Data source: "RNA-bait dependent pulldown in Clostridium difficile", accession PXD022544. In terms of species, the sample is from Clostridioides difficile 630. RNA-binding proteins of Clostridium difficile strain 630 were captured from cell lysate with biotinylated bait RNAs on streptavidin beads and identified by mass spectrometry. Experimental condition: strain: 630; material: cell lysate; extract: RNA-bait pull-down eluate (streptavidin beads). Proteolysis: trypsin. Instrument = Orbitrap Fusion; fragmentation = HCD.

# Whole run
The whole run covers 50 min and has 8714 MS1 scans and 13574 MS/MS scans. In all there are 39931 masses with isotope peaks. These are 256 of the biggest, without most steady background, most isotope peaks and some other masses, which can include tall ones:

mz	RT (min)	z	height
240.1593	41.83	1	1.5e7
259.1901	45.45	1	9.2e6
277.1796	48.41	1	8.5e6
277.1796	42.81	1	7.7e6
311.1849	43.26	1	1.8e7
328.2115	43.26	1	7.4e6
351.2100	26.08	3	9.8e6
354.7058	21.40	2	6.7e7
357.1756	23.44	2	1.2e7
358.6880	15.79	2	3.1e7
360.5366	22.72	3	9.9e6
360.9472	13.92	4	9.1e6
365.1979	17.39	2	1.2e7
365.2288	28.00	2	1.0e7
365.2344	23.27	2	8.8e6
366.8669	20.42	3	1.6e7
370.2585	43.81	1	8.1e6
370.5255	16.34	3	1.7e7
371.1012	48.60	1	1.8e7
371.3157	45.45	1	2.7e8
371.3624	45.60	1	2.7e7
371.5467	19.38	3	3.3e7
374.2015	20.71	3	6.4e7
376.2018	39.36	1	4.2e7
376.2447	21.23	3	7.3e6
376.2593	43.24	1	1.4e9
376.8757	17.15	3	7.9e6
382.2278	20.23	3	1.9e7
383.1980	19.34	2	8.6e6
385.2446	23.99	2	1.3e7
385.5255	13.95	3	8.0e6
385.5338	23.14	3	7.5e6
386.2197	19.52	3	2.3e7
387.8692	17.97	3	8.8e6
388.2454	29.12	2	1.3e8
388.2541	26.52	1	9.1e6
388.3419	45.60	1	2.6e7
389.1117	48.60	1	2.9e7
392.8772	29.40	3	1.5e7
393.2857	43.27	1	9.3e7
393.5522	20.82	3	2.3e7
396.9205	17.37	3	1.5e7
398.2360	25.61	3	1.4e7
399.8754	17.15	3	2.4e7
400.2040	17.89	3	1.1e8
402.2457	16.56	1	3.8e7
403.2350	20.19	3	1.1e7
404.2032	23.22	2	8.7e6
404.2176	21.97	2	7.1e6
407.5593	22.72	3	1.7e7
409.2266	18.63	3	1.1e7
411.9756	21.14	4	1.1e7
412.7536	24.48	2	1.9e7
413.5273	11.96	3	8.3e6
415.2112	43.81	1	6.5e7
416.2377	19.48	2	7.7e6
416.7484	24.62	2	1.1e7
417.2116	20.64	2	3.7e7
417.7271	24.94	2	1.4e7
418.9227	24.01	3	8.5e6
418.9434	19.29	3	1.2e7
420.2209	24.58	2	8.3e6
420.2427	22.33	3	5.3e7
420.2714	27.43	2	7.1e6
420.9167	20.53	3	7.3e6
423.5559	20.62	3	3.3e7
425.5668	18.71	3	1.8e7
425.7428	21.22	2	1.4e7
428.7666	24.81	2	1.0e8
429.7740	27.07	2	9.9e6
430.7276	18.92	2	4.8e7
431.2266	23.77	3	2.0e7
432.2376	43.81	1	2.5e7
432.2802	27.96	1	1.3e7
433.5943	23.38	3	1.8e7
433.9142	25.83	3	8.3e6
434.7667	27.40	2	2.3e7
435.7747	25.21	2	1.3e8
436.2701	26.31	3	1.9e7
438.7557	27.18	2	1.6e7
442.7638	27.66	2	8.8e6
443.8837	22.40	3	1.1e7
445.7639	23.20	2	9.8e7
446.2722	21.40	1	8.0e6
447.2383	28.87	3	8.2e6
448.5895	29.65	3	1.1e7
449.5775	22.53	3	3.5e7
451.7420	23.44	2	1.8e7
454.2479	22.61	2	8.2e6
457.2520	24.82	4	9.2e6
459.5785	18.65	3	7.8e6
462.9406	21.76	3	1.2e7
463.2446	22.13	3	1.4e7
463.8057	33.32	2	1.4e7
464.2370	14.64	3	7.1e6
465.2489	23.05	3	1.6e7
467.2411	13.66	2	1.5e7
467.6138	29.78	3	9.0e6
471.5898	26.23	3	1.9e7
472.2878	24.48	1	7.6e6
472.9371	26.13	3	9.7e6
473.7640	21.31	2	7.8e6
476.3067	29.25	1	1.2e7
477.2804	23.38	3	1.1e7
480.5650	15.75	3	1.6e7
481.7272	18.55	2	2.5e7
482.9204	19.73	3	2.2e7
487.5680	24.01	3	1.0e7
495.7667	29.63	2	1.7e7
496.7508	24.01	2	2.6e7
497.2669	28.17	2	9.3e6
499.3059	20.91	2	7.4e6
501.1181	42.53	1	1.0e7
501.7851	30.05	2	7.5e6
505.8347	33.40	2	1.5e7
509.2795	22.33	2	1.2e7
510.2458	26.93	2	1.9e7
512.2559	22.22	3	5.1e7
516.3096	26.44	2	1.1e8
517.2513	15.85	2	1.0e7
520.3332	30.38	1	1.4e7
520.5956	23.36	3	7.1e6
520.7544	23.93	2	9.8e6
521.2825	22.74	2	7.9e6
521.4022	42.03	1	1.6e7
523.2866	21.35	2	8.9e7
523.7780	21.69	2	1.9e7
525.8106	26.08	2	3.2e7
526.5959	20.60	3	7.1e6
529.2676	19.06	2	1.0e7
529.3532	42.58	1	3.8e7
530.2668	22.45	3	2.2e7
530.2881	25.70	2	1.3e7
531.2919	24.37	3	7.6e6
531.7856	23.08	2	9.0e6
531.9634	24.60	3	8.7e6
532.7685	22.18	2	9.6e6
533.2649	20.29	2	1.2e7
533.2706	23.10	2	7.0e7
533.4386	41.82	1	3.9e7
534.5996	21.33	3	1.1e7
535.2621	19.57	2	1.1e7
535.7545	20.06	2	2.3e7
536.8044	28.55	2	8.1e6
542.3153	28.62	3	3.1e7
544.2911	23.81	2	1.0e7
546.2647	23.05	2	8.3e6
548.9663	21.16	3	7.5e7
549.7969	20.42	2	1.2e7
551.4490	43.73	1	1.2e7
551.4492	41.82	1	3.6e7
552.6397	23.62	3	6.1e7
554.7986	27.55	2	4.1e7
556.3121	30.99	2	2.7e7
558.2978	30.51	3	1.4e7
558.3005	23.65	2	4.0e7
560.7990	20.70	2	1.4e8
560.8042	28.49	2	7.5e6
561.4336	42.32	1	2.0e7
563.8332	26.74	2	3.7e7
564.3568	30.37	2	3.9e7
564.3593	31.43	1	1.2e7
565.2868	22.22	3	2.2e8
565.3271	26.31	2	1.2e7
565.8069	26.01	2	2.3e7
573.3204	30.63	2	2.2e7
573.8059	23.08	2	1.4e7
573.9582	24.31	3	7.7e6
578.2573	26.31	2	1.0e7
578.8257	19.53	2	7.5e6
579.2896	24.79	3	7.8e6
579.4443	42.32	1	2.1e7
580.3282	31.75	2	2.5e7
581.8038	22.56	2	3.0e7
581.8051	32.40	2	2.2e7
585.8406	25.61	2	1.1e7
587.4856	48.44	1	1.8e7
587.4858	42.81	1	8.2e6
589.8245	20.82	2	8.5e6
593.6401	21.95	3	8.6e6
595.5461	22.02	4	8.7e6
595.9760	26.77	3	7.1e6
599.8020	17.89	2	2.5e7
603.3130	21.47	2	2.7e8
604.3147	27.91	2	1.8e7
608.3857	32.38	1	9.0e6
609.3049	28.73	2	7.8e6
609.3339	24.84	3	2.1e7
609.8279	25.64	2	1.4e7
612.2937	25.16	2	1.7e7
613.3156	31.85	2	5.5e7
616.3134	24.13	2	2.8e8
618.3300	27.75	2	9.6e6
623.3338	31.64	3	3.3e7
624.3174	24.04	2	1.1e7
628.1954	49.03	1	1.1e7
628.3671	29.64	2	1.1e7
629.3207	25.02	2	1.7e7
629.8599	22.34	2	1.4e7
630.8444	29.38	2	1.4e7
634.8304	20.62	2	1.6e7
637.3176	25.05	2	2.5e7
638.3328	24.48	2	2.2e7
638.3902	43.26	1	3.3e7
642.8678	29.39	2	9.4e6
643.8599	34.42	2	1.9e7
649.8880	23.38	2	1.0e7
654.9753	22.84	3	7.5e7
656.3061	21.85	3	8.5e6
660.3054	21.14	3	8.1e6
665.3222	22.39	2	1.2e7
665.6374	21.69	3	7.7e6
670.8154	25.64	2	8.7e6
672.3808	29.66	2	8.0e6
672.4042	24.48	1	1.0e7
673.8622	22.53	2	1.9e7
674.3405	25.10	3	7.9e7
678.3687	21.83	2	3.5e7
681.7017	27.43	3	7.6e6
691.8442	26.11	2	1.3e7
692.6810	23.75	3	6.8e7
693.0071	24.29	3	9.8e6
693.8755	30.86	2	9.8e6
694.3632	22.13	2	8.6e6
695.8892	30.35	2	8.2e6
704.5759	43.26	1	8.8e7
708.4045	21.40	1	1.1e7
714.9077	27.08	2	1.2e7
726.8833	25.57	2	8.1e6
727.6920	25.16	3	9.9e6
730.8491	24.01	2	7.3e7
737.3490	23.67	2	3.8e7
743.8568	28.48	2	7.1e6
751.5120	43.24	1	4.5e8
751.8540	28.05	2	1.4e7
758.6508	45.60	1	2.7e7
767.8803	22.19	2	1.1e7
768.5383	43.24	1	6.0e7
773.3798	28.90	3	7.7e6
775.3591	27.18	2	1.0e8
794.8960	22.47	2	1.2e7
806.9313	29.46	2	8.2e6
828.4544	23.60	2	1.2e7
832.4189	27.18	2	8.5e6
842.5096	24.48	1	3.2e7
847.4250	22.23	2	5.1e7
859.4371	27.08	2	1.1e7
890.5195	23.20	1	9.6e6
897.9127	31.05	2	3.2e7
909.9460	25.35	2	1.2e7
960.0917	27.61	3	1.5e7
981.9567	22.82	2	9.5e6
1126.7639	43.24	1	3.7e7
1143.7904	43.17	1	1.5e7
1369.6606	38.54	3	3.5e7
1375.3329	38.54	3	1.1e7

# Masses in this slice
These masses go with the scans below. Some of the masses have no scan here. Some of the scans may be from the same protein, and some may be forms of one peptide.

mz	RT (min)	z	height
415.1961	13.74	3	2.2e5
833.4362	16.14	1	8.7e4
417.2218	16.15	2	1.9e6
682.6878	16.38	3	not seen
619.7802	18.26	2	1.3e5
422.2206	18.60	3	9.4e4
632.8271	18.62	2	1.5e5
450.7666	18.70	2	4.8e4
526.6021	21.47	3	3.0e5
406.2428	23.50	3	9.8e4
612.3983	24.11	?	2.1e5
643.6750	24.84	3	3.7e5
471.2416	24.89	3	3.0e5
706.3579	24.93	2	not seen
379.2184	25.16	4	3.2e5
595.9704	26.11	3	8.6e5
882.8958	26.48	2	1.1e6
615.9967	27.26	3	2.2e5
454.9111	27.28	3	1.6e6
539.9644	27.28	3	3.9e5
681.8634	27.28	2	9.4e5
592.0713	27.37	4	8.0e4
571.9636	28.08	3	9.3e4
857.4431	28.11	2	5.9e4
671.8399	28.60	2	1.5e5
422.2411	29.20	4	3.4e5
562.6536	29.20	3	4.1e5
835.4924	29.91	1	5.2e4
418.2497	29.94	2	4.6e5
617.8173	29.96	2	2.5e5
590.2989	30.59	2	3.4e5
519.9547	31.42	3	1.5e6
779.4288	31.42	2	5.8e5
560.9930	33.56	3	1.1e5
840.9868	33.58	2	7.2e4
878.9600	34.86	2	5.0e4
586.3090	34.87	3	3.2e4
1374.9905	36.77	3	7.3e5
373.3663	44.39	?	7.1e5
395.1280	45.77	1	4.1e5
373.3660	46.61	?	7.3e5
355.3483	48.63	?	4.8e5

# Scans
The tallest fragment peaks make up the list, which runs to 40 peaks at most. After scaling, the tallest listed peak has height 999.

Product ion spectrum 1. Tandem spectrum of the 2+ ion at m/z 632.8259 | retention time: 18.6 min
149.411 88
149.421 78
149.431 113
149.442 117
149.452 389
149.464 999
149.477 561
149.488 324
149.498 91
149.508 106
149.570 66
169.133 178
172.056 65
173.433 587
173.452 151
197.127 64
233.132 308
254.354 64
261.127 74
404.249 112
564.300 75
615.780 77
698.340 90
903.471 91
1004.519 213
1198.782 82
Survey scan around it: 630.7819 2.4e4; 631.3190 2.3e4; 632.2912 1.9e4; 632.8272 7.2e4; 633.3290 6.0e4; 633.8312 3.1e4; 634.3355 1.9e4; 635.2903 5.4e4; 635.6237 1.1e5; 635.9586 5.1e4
Candidate peptides:
- M(ox)LTEEQIKEK | 0.90
Source protein: Hypoxanthine phosphoribosyltransferase (hpt, Q183C4)
Peak assignments: y3 (404.249); y7 (903.471); y8 (1004.519); b2 (261.127); b2-CH4SO (197.127); a2 (233.132)

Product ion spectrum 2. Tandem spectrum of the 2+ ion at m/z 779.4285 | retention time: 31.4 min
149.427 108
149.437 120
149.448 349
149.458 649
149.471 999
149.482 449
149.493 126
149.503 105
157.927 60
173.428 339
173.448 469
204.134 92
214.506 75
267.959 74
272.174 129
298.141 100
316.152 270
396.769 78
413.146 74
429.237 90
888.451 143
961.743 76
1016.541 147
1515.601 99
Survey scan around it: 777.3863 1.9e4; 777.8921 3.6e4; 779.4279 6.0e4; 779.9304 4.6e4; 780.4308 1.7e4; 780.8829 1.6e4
Candidate peptides:
- VTDLLKDLVDNQGK | 0.90
Source protein: Ferredoxin--NADP(+) reductase subunit alpha (CD630_15360, Q18C55)
Peak assignments: y2 (204.134); y8 (888.451); y9 (1016.541); b3 (316.152); b4 (429.237); b3-H2O (298.141)

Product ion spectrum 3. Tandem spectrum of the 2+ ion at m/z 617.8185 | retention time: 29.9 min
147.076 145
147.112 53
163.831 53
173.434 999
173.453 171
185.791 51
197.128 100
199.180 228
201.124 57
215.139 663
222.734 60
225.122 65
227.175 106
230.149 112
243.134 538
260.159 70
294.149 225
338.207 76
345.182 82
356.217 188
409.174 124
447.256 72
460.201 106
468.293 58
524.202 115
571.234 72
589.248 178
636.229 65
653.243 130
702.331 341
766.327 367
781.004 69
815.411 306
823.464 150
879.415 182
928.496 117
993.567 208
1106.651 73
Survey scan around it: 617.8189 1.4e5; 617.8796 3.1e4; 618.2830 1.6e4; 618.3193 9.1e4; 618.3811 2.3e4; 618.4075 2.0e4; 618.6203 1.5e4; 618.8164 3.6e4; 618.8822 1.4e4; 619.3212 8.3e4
Candidate peptides:
- ELIILEDDM(ox)K | 0.99
Source protein: Ferredoxin--NADP(+) reductase subunit alpha (CD630_15360, Q18C55)
Peak assignments: y1 (147.112); y2 (294.149); y3 (409.174); y4 (524.202); y5 (653.243); y6 (766.327); y7 (879.415); b2 (243.134); b3 (356.217); y2-CH4SO (230.149); y4-CH4SO (460.201); y5-CH4SO (589.248); y6-CH4SO (702.331); y7-CH4SO (815.411); y8-CH4SO (928.496); b2-H2O (225.122); b3-H2O (338.207); a2 (215.139); internal LI-CO (199.180); internal LI (227.175)

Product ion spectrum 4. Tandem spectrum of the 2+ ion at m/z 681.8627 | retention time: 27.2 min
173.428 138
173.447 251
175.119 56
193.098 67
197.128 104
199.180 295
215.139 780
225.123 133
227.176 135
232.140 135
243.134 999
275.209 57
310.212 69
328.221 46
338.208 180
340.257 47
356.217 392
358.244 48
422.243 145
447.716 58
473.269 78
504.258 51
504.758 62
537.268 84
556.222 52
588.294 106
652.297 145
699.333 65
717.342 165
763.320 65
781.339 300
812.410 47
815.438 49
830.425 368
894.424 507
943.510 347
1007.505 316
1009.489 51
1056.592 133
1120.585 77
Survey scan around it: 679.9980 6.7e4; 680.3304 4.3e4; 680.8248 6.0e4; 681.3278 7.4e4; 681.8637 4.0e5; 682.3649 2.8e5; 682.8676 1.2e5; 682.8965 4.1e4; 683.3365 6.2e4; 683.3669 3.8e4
Relative to scan 3, this peptide measures about 128.09 Da heavier. The peaks in common include that scan's b2 and b3. Moved by the same mass: that scan's y1 to 275.209 (y2 here), y2 to 422.243 (y3 here), y3 to 537.268 (y4 here), y4 to 652.297 (y5 here), y5 to 781.339 (y6 here).
Candidate peptides:
- ELIILEDDM(ox)KK | 0.99
Source protein: Ferredoxin--NADP(+) reductase subunit alpha (CD630_15360, Q18C55)
Peak assignments: y2 (275.209); y3 (422.243); y4 (537.268); y5 (652.297); y6 (781.339); y7 (894.424); y7++ (447.716); y8 (1007.505); y8++ (504.258); y9 (1120.585); b2 (243.134); b3 (356.217); y3-CH4SO (358.244); y4-CH4SO (473.269); y5-CH4SO (588.294); y6-CH4SO (717.342); y7-CH4SO (830.425); y8-CH4SO (943.510); y9-CH4SO (1056.592); b2-H2O (225.123); b3-H2O (338.208); a2 (215.139); a3 (328.221); internal LI-CO (199.180); internal LI (227.176); internal LII (340.257); y8++ isotope (504.758)

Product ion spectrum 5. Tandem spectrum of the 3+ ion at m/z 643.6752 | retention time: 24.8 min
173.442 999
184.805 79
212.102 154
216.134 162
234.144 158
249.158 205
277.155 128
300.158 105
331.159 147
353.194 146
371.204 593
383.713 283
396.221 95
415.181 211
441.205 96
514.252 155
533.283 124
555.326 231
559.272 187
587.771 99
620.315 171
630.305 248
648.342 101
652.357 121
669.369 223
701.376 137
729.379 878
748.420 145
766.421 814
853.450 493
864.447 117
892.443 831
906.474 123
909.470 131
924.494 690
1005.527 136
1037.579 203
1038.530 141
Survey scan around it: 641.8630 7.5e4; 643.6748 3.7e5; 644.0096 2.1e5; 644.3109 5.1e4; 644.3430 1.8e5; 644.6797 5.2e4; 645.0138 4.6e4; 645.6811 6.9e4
Candidate peptides:
- SKDIDAVYIASPNALHSK | 0.99
Source protein: NAD(P)-binding oxidoreductase (CD630_28550, Q183U0)
Peak assignments: y2 (234.144); y3 (371.204); y5 (555.326); y6 (669.369); y7 (766.421); y7++ (383.713); y8 (853.450); y9 (924.494); y10 (1037.579); b2 (216.134); b3 (331.159); b5 (559.272); b6 (630.305); b7 (729.379); b8 (892.443); b9 (1005.527); y3-H2O (353.194); y7-H2O (748.420); y9-H2O (906.474); a8 (864.447); internal PN (212.102); internal YI-CO (249.158); internal YI (277.155); internal IDA (300.158); internal DIDA (415.181); internal PNALH (533.283); internal PNALHS (620.315)

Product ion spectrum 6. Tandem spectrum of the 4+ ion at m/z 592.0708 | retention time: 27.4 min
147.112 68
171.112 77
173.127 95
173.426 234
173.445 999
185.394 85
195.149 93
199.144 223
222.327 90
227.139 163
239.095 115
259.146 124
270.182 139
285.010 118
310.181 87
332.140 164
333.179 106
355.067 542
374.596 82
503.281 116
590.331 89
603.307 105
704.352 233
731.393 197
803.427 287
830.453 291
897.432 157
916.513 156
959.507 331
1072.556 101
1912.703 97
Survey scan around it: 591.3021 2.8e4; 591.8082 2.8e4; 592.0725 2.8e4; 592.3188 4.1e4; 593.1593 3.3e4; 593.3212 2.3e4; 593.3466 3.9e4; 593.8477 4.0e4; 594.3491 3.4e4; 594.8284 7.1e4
Candidate peptides: not identified

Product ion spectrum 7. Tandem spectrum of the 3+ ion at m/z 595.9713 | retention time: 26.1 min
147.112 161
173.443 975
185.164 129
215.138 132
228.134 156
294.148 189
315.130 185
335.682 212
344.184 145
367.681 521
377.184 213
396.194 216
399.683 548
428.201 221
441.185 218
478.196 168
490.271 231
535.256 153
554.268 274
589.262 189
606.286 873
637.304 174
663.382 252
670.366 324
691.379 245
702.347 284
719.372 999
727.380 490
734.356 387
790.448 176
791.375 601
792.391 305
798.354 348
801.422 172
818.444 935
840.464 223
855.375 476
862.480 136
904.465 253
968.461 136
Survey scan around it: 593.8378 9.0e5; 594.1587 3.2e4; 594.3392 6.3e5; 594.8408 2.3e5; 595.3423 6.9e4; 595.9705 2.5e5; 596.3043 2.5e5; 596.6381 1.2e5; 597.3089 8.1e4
Candidate peptides:
- KYDQAIVIGPM(ox)IMM(diox)K | 0.50
- KYDQAIVIGPM(ox)IM(diox)MK | 0.35
- none of these | 0.15
Same sequence; the site is what is uncertain.
Source protein: Ferredoxin--NADP(+) reductase subunit alpha (CD630_15360, Q18C55)
Peak assignments, assuming the first: y1 (147.112); y3 (441.185); y4 (554.268); y6 (798.354); y6++ (399.683); y7 (855.375); y8 (968.461); b4 (535.256); b5 (606.286); b6 (719.372); b7 (818.444); y5-CH4SO (637.304); y6-CH4SO (734.356); y6-CH4SO++ (367.681); y7-CH4SO (791.375); y8-CH4SO (904.465); b5-NH3 (589.262); b6-NH3 (702.347); b7-NH3 (801.422); a6 (691.379); a7 (790.448); internal DQA (315.130); internal YDQA (478.196)

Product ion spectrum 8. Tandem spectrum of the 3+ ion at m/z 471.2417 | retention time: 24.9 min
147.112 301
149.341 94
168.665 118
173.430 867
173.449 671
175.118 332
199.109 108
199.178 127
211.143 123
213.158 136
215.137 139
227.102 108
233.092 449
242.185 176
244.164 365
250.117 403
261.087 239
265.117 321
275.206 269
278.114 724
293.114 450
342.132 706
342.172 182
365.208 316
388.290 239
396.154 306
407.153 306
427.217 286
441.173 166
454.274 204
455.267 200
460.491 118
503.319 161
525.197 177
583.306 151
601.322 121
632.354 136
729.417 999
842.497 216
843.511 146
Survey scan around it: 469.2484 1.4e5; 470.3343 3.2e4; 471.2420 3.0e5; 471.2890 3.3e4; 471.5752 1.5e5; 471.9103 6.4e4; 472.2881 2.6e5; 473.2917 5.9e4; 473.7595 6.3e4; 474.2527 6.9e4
Candidate peptides:
- YNYELPEDIKK | 0.99
Source protein: Phospholipase, patatin family (CD630_03300, Q18D71)
Peak assignments: y1 (147.112); y2 (275.206); y3 (388.290); y4 (503.319); y5 (632.354); y6 (729.417); y6++ (365.208); y7 (842.497); b2 (278.114); b3 (441.173); b2-NH3 (261.087); a2 (250.117); internal NYE (407.153); internal PEDIK (583.306)

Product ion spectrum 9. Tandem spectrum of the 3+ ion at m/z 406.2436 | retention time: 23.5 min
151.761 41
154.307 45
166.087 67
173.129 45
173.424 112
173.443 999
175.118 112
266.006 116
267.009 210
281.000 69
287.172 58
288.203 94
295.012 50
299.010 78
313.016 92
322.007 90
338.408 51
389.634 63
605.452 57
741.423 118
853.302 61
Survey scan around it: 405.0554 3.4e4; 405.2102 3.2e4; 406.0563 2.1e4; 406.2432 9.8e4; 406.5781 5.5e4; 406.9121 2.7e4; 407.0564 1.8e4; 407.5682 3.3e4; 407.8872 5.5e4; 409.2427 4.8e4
Candidate peptides:
- KLHPPNIELR | 0.75
- none of these | 0.25
Source protein: Biotin synthase (bioB1, Q185U5), if the peptide is right
Peak assignments: y1 (175.118); y2 (288.203); y6 (741.423)

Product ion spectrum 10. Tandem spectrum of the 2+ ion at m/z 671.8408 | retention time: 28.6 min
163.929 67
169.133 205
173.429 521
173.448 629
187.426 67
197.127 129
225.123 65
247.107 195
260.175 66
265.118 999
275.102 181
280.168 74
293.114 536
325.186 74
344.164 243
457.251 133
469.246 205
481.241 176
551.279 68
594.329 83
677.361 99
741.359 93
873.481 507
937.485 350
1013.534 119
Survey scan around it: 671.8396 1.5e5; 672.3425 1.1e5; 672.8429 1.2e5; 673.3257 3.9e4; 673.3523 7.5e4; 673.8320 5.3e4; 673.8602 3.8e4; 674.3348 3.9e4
Candidate peptides:
- EYIPVM(ox)IYGNK | 0.99
Source protein: Phosphopentomutase (deoB, Q18B86)
Peak assignments: y4 (481.241); y5 (594.329); y6 (741.359); y8 (937.485); y8++ (469.246); b2 (293.114); y6-CH4SO (677.361); y8-CH4SO (873.481); b2-H2O (275.102); a2 (265.118); internal PV-CO (169.133); internal PV (197.127); internal PVM(ox) (344.164); internal IPVM(ox) (457.251)

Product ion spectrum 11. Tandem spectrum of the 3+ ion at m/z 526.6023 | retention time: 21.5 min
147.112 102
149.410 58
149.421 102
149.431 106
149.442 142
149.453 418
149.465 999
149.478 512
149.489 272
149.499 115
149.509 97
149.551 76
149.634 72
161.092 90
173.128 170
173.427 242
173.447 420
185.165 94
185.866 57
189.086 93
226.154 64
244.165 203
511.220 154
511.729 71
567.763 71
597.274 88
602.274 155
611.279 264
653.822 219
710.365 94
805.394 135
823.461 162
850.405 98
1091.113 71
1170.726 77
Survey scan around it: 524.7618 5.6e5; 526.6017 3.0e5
Candidate peptides:
- YRDGREEDISIPK | 0.90
Source protein: NAD(P)-binding oxidoreductase (CD630_28550, Q183U0)
Peak assignments: y1 (147.112); y2 (244.165); b8++ (511.220); b9++ (567.763); b10++ (611.279); y2-H2O (226.154); b10-H2O++ (602.274)

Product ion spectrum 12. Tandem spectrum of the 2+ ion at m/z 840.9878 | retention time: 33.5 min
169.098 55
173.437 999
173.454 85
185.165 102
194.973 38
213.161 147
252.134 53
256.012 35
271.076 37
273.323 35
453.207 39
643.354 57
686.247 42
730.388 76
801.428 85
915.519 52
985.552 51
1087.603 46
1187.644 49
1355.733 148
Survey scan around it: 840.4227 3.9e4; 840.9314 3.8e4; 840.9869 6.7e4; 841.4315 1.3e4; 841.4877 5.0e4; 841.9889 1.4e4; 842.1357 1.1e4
Candidate peptides:
- VLLPATTALASINPSGR | 0.90
Source protein: Biotin synthase (bioB1, Q185U5)
Peak assignments: y6 (643.354); y7 (730.388); y8 (801.428); y10 (985.552); y12 (1187.644); y14 (1355.733); b2 (213.161); a2 (185.165)

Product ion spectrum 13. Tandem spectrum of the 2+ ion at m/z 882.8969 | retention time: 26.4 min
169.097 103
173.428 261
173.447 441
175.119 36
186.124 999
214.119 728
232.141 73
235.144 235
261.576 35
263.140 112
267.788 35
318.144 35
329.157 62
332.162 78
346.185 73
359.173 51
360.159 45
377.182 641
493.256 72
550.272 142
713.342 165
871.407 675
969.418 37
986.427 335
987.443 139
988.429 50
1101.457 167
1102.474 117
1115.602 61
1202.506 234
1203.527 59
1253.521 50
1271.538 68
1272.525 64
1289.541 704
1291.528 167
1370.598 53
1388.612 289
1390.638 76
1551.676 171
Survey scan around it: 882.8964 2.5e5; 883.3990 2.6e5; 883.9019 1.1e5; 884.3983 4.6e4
Candidate peptides:
- NVYVSTDDGTYGFNGR | 0.99
Source protein: Ferredoxin--NADP(+) reductase subunit alpha (CD630_15360, Q18C55)
Peak assignments: y1 (175.119); y2 (232.141); y3 (346.185); y4 (493.256); y5 (550.272); y6 (713.342); y8 (871.407); y9 (986.427); y10 (1101.457); y11 (1202.506); y12 (1289.541); y13 (1388.612); y14 (1551.676); b2 (214.119); b3 (377.182); b12 (1272.525); y3-NH3 (329.157); y9-NH3 (969.418); y12-H2O (1271.538); y13-H2O (1370.598); b3-H2O (359.173); b3-NH3 (360.159); a2 (186.124); internal VY-CO (235.144); internal VY (263.140)

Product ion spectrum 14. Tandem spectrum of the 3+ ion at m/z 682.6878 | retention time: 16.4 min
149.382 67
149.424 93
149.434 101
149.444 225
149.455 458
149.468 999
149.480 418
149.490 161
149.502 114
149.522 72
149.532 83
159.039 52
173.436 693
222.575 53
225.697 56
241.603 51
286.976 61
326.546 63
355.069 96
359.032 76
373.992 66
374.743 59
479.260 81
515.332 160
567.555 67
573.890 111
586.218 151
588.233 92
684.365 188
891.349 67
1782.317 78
Candidate peptides: none found

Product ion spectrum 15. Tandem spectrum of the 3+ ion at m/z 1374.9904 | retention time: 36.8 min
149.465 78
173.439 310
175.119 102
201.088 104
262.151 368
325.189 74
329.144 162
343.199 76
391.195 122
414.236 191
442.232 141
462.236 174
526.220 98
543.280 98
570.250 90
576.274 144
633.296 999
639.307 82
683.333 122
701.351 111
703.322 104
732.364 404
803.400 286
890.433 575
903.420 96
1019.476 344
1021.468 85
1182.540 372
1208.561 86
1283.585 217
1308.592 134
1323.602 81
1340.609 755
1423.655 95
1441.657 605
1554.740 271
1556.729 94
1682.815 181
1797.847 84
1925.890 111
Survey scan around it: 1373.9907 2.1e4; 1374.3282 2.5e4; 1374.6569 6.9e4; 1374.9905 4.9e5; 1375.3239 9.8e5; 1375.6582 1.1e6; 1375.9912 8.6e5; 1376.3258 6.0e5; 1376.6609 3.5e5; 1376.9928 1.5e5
Candidate peptides: none found

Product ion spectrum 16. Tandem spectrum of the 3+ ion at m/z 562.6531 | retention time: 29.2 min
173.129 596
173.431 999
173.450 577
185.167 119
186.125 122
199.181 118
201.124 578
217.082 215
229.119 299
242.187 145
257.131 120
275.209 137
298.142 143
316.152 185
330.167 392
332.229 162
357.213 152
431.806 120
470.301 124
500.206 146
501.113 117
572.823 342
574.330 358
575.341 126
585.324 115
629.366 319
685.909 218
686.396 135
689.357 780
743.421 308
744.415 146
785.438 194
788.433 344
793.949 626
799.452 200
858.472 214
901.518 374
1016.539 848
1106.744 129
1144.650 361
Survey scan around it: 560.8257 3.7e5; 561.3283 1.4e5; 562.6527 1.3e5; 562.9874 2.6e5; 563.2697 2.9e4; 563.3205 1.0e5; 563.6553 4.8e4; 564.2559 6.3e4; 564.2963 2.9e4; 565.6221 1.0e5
Compared with scan 2, this peptide measures about 128.10 Da heavier. The peaks in common include scan 2's b3. Shifted by that mass: that scan's y2 to 332.229 (y3 here), y8 to 1016.539 (y9 here), y9 to 1144.650 (y10 here).
Candidate peptides:
- VTDLLKDLVDNQGKK | 0.99
Source protein: Ferredoxin--NADP(+) reductase subunit alpha (CD630_15360, Q18C55)
Peak assignments: y2 (275.209); y3 (332.229); y5 (574.330); y6 (689.357); y7 (788.433); y8 (901.518); y9 (1016.539); y10 (1144.650); y10++ (572.823); y11++ (629.366); y12++ (685.909); y13++ (743.421); y14++ (793.949); b2 (201.124); b3 (316.152); b7 (785.438); b3-H2O (298.142); a2 (173.129); internal GK (186.125); internal TD (217.082); internal DL (229.119); internal LK (242.187); internal TDL (330.167); internal LKD (357.213); internal DLLK (470.301)

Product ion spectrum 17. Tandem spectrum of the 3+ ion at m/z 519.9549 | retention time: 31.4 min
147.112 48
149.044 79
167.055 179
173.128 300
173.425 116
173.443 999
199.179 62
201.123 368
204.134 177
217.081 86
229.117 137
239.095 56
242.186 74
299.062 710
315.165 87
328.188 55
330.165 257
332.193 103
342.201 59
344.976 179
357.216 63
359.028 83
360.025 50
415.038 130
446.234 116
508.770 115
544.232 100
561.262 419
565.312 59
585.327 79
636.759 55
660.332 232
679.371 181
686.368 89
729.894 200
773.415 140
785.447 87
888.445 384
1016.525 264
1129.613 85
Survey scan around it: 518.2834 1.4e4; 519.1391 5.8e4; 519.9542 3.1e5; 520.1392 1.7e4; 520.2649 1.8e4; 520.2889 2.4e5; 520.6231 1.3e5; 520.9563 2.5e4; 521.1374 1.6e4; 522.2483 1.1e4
The same neutral mass as scan 2, in a different charge state and at about the same time. Recurring here: scan 2's y2, y8 and y9.
Candidate peptides:
- VTDLLKDLVDNQGK | 0.99
Source protein: Ferredoxin--NADP(+) reductase subunit alpha (CD630_15360, Q18C55)
Peak assignments: y1 (147.112); y2 (204.134); y3 (332.193); y4 (446.234); y5 (561.262); y6 (660.332); y7 (773.415); y8 (888.445); y9 (1016.525); y9++ (508.770); y10 (1129.613); y10++ (565.312); y12++ (679.371); y13++ (729.894); b2 (201.123); b7 (785.447); y3-NH3 (315.165); y5-NH3 (544.232); a2 (173.128); internal TD (217.081); internal DL (229.117); internal LK (242.186); internal DLV (328.188); internal TDL (330.165); internal DLL (342.201); internal LKD (357.216)

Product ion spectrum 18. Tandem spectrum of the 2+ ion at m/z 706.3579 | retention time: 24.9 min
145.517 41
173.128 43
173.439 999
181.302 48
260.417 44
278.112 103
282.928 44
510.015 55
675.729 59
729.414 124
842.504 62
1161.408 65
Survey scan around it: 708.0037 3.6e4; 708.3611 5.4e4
Same neutral mass as scan 8, at another charge and at about the same time. Shared peaks include that scan's b2, y6 and y7.
Candidate peptides:
- YNYELPEDIKK | 0.90
Source protein: Phospholipase, patatin family (CD630_03300, Q18D71)
Peak assignments: y6 (729.414); y7 (842.504); b2 (278.112)

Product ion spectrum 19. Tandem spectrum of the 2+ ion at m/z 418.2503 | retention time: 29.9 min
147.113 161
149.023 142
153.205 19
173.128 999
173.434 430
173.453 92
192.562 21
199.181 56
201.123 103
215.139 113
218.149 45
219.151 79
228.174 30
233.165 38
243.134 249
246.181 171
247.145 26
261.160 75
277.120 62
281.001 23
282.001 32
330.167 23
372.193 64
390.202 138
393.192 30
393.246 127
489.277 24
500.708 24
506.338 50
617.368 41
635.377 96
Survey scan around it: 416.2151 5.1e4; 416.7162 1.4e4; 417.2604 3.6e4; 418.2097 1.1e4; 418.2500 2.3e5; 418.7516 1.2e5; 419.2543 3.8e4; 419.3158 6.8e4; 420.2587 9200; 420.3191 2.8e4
Candidate peptides:
- SLEIFVK | 0.98
Source protein: Transcriptional regulator, LysR family (CD630_17980, Q187A8)
Peak assignments: y1 (147.113); y2 (246.181); y3 (393.246); y4 (506.338); y5 (635.377); b2 (201.123); b3 (330.167); y5-H2O (617.368); a2 (173.128); internal LE-CO (215.139); internal FV-CO (219.151); internal IF-CO (233.165); internal LE (243.134); internal FV (247.145); internal IF (261.160); internal EIF-H2O (372.193); internal EIF (390.202)

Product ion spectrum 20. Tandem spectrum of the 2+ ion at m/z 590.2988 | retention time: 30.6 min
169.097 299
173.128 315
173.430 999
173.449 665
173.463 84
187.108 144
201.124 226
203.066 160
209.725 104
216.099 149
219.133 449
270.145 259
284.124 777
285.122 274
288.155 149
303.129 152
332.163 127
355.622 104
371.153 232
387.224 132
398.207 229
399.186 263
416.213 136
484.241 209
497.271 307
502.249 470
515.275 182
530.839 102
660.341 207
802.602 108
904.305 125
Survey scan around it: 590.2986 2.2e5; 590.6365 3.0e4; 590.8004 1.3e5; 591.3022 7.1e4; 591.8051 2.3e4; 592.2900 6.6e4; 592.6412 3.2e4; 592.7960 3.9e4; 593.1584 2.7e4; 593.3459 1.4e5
Candidate peptides:
- QSSIVYPADSI | 0.99
Source protein: NAD(P)-binding oxidoreductase (CD630_28550, Q183U0)
Peak assignments: y2 (219.133); y5 (502.249); b2 (216.099); b3 (303.129); b4 (416.213); b5 (515.275); y2-H2O (201.124); y5-H2O (484.241); b3-H2O (285.122); b4-NH3 (399.186); b5-H2O (497.271); internal SSI-H2O (270.145); internal PAD (284.124); internal SSI (288.155); internal PADS (371.153); internal SSIV (387.224)

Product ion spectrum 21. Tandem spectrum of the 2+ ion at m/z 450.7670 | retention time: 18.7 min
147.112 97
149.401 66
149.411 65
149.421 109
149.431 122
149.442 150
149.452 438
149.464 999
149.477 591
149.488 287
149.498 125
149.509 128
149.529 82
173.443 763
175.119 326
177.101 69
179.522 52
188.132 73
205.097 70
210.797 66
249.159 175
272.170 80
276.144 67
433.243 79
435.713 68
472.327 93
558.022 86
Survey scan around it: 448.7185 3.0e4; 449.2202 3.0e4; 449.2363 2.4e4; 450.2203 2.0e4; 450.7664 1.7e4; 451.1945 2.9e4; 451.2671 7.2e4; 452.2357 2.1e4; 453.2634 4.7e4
Candidate peptides: no confident match

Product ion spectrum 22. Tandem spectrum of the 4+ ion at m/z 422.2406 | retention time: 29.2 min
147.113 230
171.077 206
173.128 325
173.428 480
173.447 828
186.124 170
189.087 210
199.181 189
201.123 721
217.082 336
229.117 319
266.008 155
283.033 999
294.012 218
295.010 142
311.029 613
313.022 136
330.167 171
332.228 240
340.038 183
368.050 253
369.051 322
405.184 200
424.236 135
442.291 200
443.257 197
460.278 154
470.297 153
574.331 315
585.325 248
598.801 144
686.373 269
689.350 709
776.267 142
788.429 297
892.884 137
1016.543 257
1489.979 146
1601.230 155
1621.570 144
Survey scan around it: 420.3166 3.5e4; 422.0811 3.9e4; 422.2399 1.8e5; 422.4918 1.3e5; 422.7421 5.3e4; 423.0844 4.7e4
Same neutral mass as scan 16, in a different charge state and at about the same time. Shared peaks include scan 16's b2, y3, y5, y6, y7 and y9.
Candidate peptides:
- VTDLLKDLVDNQGKK | 0.99
Source protein: Ferredoxin--NADP(+) reductase subunit alpha (CD630_15360, Q18C55)
Peak assignments: y1 (147.113); y3 (332.228); y5 (574.331); y6 (689.350); y7 (788.429); y9 (1016.543); b2 (201.123); y4-NH3 (443.257); a2 (173.128); internal TDL (330.167); internal DLLK (470.297)

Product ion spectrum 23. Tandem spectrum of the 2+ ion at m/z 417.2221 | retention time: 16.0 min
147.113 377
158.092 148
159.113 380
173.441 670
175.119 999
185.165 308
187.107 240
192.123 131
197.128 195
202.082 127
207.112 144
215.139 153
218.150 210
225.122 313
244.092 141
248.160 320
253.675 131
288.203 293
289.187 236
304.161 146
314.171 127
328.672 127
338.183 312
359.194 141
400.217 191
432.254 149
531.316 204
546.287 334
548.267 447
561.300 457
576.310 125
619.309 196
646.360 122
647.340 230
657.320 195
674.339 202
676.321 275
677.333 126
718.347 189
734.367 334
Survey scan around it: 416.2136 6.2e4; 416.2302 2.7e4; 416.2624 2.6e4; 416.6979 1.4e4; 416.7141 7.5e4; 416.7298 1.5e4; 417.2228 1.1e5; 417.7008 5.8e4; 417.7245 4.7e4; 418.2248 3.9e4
Candidate peptides:
- VSVGNETK | 0.95
Source protein: Ferredoxin--NADP(+) reductase subunit alpha (CD630_15360, Q18C55)
Peak assignments: y1 (147.113); y2 (248.160); y5 (548.267); y6 (647.340); y7 (734.367); b2 (187.107); y3-H2O (359.194); a2 (159.113)

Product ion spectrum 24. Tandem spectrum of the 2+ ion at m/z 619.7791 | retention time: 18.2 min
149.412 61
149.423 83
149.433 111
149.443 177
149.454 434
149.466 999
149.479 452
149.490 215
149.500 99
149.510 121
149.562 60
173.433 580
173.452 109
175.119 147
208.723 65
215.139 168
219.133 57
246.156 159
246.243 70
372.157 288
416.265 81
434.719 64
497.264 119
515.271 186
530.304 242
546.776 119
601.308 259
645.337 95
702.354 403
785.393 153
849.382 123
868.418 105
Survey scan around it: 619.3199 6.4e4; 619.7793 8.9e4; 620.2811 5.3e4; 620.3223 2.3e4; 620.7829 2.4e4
Candidate peptides:
- EIM(ox)M(ox)GDNAVAR | 0.99
Source protein: Phosphopentomutase (deoB, Q18B86)
Peak assignments: y1 (175.119); y2 (246.156); y4 (416.265); y5 (530.304); y6 (645.337); y7 (702.354); y8 (849.382); y8-CH4SO (785.393); b3-H2O (372.157); a2 (215.139)

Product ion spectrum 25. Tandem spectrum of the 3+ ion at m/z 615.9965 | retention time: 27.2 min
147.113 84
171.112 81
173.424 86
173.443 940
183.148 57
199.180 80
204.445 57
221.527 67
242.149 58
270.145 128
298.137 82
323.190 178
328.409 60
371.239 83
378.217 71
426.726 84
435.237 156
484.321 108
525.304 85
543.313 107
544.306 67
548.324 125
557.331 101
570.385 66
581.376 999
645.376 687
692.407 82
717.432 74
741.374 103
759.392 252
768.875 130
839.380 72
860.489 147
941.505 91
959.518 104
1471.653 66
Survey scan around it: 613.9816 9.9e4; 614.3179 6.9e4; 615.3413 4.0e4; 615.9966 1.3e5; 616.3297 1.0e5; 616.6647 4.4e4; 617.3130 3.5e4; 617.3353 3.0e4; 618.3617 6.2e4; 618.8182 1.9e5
Candidate peptides:
- DSIKVSELSNQPLIM(ox)R | 0.90
Source protein: Transcriptional regulator, LysR family (CD630_17980, Q187A8)
Peak assignments: y3 (435.237); y4 (548.324); y5 (645.376); y5++ (323.190); y9++ (544.306); b5 (543.313); b7 (759.392); b9 (959.518); y3-CH4SO (371.239); y4-CH4SO (484.321); y5-CH4SO (581.376); b3-H2O (298.137); b5-H2O (525.304); b7-H2O (741.374); b9-H2O (941.505)

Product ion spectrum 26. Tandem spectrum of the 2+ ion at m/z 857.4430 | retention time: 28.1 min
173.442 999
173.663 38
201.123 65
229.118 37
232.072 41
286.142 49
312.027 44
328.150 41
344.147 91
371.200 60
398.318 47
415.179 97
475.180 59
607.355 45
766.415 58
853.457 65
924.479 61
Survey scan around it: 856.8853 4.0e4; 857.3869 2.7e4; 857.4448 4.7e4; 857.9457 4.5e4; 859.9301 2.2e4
Against scan 5, this peptide measures about 215.13 Da lighter. Recurring here: scan 5's y3, y7, y8 and y9. Moved by the same mass: scan 5's b5 to 344.147 (b3 here), b6 to 415.179 (b4 here).
Candidate peptides:
- DIDAVYIASPNALHSK | 0.90
Source protein: NAD(P)-binding oxidoreductase (CD630_28550, Q183U0)
Peak assignments: y3 (371.200); y7 (766.415); y8 (853.457); y9 (924.479); b2 (229.118); b3 (344.147); b4 (415.179); a2 (201.123)

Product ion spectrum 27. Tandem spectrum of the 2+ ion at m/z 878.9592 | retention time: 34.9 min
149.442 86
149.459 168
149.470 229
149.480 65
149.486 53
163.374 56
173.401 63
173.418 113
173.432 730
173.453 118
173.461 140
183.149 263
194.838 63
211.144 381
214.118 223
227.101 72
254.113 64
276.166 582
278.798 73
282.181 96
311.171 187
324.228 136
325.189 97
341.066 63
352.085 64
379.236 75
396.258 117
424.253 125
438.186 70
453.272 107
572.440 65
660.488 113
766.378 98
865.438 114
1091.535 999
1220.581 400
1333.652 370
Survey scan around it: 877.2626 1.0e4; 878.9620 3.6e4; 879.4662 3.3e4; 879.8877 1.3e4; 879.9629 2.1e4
Candidate peptides:
- VNPLIEPEVFVEDTR | 0.99
Source protein: Transcriptional regulator, LysR family (CD630_17980, Q187A8)
Peak assignments: y2 (276.166); y6 (766.378); y7 (865.438); y9 (1091.535); y10 (1220.581); y11 (1333.652); b2 (214.118); b3 (311.171); b4 (424.253); a4 (396.258); internal PL-CO (183.149); internal PL (211.144); internal EP (227.101); internal PLI (324.228); internal NPL (325.189); internal PLIE (453.272)

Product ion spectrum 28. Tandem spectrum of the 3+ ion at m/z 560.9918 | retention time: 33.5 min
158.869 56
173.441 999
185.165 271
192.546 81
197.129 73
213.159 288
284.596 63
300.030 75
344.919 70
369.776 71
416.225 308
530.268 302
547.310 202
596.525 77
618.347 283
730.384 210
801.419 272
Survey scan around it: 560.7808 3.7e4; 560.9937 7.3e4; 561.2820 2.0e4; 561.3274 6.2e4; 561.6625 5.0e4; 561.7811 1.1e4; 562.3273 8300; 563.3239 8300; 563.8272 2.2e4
The same neutral mass as scan 12, at another charge and at about the same time. The peaks in common include that scan's b2, y7 and y8.
Candidate peptides:
- VLLPATTALASINPSGR | 0.90
Source protein: Biotin synthase (bioB1, Q185U5)
Peak assignments: y4 (416.225); y5 (530.268); y7 (730.384); y8 (801.419); b2 (213.159); a2 (185.165)

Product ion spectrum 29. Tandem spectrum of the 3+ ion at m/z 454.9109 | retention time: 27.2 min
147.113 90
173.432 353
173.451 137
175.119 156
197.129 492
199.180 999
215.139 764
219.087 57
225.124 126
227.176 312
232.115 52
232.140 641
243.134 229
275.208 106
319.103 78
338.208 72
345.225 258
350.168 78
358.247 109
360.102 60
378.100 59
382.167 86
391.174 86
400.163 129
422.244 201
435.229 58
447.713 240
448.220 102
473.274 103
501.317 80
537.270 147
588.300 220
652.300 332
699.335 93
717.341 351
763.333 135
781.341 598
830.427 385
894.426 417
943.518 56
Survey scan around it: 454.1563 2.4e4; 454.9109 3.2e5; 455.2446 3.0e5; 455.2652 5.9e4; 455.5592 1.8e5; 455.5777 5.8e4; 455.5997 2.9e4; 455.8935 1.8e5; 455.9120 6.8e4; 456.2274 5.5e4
Same neutral mass as scan 4, at another charge and at about the same time. Recurring here: scan 4's b2, y2, y3, y4, y5, y6, y7 and y7++.
Candidate peptides:
- ELIILEDDM(ox)KK | 0.99
Source protein: Ferredoxin--NADP(+) reductase subunit alpha (CD630_15360, Q18C55)
Peak assignments: y1 (147.113); y2 (275.208); y3 (422.244); y4 (537.270); y5 (652.300); y6 (781.341); y6++ (391.174); y7 (894.426); y7++ (447.713); b2 (243.134); y3-CH4SO (358.247); y4-CH4SO (473.274); y5-CH4SO (588.300); y6-CH4SO (717.341); y6-H2O (763.333); y6-H2O++ (382.167); y7-CH4SO (830.427); b2-H2O (225.124); b3-H2O (338.208); a2 (215.139); internal LI-CO (199.180); internal LI (227.176); internal EDD (360.102)

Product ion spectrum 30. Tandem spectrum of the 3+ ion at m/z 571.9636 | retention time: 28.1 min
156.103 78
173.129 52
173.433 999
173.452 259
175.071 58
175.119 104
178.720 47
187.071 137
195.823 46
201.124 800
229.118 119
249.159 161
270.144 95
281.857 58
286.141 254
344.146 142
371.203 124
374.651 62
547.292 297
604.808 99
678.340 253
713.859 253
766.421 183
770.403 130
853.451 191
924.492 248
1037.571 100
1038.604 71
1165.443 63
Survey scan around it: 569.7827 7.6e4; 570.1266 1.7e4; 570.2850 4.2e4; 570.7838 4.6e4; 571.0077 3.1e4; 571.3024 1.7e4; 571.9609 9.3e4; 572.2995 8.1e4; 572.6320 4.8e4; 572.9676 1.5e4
The same neutral mass as scan 26, at another charge and at about the same time. The peaks in common include scan 26's b2, b3, y3, y7, y8 and y9.
Candidate peptides:
- DIDAVYIASPNALHSK | 0.90
Source protein: NAD(P)-binding oxidoreductase (CD630_28550, Q183U0)
Peak assignments: y3 (371.203); y7 (766.421); y8 (853.451); y9 (924.492); y10 (1037.571); b2 (229.118); b3 (344.146); a2 (201.124); internal DAV (286.141)

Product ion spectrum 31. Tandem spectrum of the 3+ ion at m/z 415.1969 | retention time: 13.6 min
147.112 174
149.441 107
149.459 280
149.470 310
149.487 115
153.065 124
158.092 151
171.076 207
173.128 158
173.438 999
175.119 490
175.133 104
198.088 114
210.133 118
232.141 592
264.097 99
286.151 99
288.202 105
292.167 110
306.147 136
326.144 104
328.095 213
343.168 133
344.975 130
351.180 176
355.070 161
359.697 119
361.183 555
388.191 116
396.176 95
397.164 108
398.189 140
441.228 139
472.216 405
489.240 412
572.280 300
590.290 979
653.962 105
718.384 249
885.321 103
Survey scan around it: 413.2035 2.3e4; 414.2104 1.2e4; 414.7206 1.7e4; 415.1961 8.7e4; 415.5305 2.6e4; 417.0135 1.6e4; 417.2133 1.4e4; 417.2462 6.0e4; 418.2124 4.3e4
Candidate peptides:
- QSM(ox)YKTQEGR | 0.99
Source protein: Ferredoxin--NADP(+) reductase subunit alpha (CD630_15360, Q18C55)
Peak assignments: y1 (175.119); y2 (232.141); y3 (361.183); y4 (489.240); y5 (590.290); y6 (718.384); y6++ (359.697); y7++ (441.228); y1-NH3 (158.092); y4-NH3 (472.216); y5-H2O (572.280); y6-NH3++ (351.180); b2-H2O (198.088); internal YK (292.167)

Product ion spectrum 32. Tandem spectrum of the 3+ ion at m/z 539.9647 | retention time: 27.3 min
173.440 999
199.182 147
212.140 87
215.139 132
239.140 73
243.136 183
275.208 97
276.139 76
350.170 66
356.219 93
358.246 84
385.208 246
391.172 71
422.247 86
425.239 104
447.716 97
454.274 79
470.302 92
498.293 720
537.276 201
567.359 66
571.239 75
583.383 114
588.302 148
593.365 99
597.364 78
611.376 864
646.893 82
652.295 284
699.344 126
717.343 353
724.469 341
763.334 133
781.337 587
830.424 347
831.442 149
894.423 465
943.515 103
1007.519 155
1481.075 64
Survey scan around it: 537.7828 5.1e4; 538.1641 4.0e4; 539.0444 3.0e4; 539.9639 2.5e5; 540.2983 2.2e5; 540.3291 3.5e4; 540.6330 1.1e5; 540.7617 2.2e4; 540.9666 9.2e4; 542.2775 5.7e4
Relative to scan 29, the neutral mass is about 255.16 Da heavier. Shared peaks include that scan's y2, y3, y4, y5, y6, y6++, y7 and y7++. Shifted by that mass: that scan's b2 to 498.293 (b4 here).
Candidate peptides:
- (+26)-TKELIILEDDM(ox)KK | 0.90
Source protein: Ferredoxin--NADP(+) reductase subunit alpha (CD630_15360, Q18C55)
Peak assignments: y2 (275.208); y3 (422.247); y4 (537.276); y5 (652.295); y6 (781.337); y6++ (391.172); y7 (894.423); y7++ (447.716); y8 (1007.519); b3 (385.208); b4 (498.293); b5 (611.376); b6 (724.469); y3-CH4SO (358.246); y5-CH4SO (588.302); y6-CH4SO (717.343); y6-H2O (763.334); y7-CH4SO (830.424); y8-CH4SO (943.515); b2-NH3 (239.140); b5-H2O (593.365); a5 (583.383); internal EL-CO (215.139); internal EL (243.136); internal M(ox)K (276.139); internal ELI (356.219)

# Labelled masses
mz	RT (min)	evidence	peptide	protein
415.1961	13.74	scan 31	QSM(ox)YKTQEGR	Ferredoxin--NADP(+) reductase subunit alpha (Q18C55)
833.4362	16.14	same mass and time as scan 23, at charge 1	VSVGNETK	Ferredoxin--NADP(+) reductase subunit alpha (Q18C55)
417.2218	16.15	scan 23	VSVGNETK	Ferredoxin--NADP(+) reductase subunit alpha (Q18C55)
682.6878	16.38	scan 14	no label	-
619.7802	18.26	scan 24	EIM(ox)M(ox)GDNAVAR	deoB
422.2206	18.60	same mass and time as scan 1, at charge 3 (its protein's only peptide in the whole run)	M(ox)LTEEQIKEK	hpt (rests on one peptide)
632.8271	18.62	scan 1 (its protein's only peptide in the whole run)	M(ox)LTEEQIKEK	hpt (rests on one peptide)
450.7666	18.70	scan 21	no label	-
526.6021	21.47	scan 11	YRDGREEDISIPK	NAD(P)-binding oxidoreductase (Q183U0)
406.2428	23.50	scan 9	KLHPPNIELR (uncertain)	bioB1, if the peptide is right
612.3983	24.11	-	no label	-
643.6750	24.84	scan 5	SKDIDAVYIASPNALHSK	NAD(P)-binding oxidoreductase (Q183U0)
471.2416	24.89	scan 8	YNYELPEDIKK	Phospholipase, patatin family (Q18D71)
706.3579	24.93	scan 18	YNYELPEDIKK	Phospholipase, patatin family (Q18D71)
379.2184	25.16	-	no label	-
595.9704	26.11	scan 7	KYDQAIVIGPM(ox)IMM(diox)K (site uncertain)	Ferredoxin--NADP(+) reductase subunit alpha (Q18C55)
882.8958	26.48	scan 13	NVYVSTDDGTYGFNGR	Ferredoxin--NADP(+) reductase subunit alpha (Q18C55)
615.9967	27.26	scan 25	DSIKVSELSNQPLIM(ox)R	Transcriptional regulator, LysR family (Q187A8)
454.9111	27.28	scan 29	ELIILEDDM(ox)KK	Ferredoxin--NADP(+) reductase subunit alpha (Q18C55)
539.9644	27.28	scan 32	(+26)-TKELIILEDDM(ox)KK	Ferredoxin--NADP(+) reductase subunit alpha (Q18C55)
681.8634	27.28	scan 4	ELIILEDDM(ox)KK	Ferredoxin--NADP(+) reductase subunit alpha (Q18C55)
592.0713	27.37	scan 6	no label	-
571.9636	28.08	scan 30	DIDAVYIASPNALHSK	NAD(P)-binding oxidoreductase (Q183U0)
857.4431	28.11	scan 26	DIDAVYIASPNALHSK	NAD(P)-binding oxidoreductase (Q183U0)
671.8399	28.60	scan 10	EYIPVM(ox)IYGNK	deoB
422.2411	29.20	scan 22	VTDLLKDLVDNQGKK	Ferredoxin--NADP(+) reductase subunit alpha (Q18C55)
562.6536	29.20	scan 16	VTDLLKDLVDNQGKK	Ferredoxin--NADP(+) reductase subunit alpha (Q18C55)
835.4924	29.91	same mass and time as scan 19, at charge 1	SLEIFVK	Transcriptional regulator, LysR family (Q187A8)
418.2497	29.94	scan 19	SLEIFVK	Transcriptional regulator, LysR family (Q187A8)
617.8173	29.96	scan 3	ELIILEDDM(ox)K	Ferredoxin--NADP(+) reductase subunit alpha (Q18C55)
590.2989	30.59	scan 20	QSSIVYPADSI	NAD(P)-binding oxidoreductase (Q183U0)
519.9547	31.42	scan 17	VTDLLKDLVDNQGK	Ferredoxin--NADP(+) reductase subunit alpha (Q18C55)
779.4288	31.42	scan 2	VTDLLKDLVDNQGK	Ferredoxin--NADP(+) reductase subunit alpha (Q18C55)
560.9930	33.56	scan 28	VLLPATTALASINPSGR	bioB1
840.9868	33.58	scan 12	VLLPATTALASINPSGR	bioB1
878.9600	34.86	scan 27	VNPLIEPEVFVEDTR	Transcriptional regulator, LysR family (Q187A8)
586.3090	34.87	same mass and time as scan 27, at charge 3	VNPLIEPEVFVEDTR	Transcriptional regulator, LysR family (Q187A8)
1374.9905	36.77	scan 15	no label	-
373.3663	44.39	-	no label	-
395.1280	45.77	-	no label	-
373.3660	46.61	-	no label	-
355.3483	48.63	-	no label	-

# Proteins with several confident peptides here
- Scans 2, 3, 4, 7, 13, 16, 17, 22, 23, 29, 31 and 32: 9 peptides of Ferredoxin--NADP(+) reductase subunit alpha (CD630_15360, Q18C55). These scans cover residues 143-155, 159-203, 236-243 and 266-275 of its 297 residues.
- Scans 5, 11, 20, 26 and 30: 4 peptides of NAD(P)-binding oxidoreductase (CD630_28550, Q183U0). These scans cover residues 64-81, 265-277 and 329-339 of its 339 residues.
- Scans 10 and 24: 2 peptides of Phosphopentomutase (deoB, Q18B86). These scans cover residues 180-190 and 340-350 of its 390 residues.
- Scans 19, 25 and 27: 3 peptides of Transcriptional regulator, LysR family (CD630_17980, Q187A8). These scans cover residues 5-11, 114-128 and 177-192 of its 305 residues.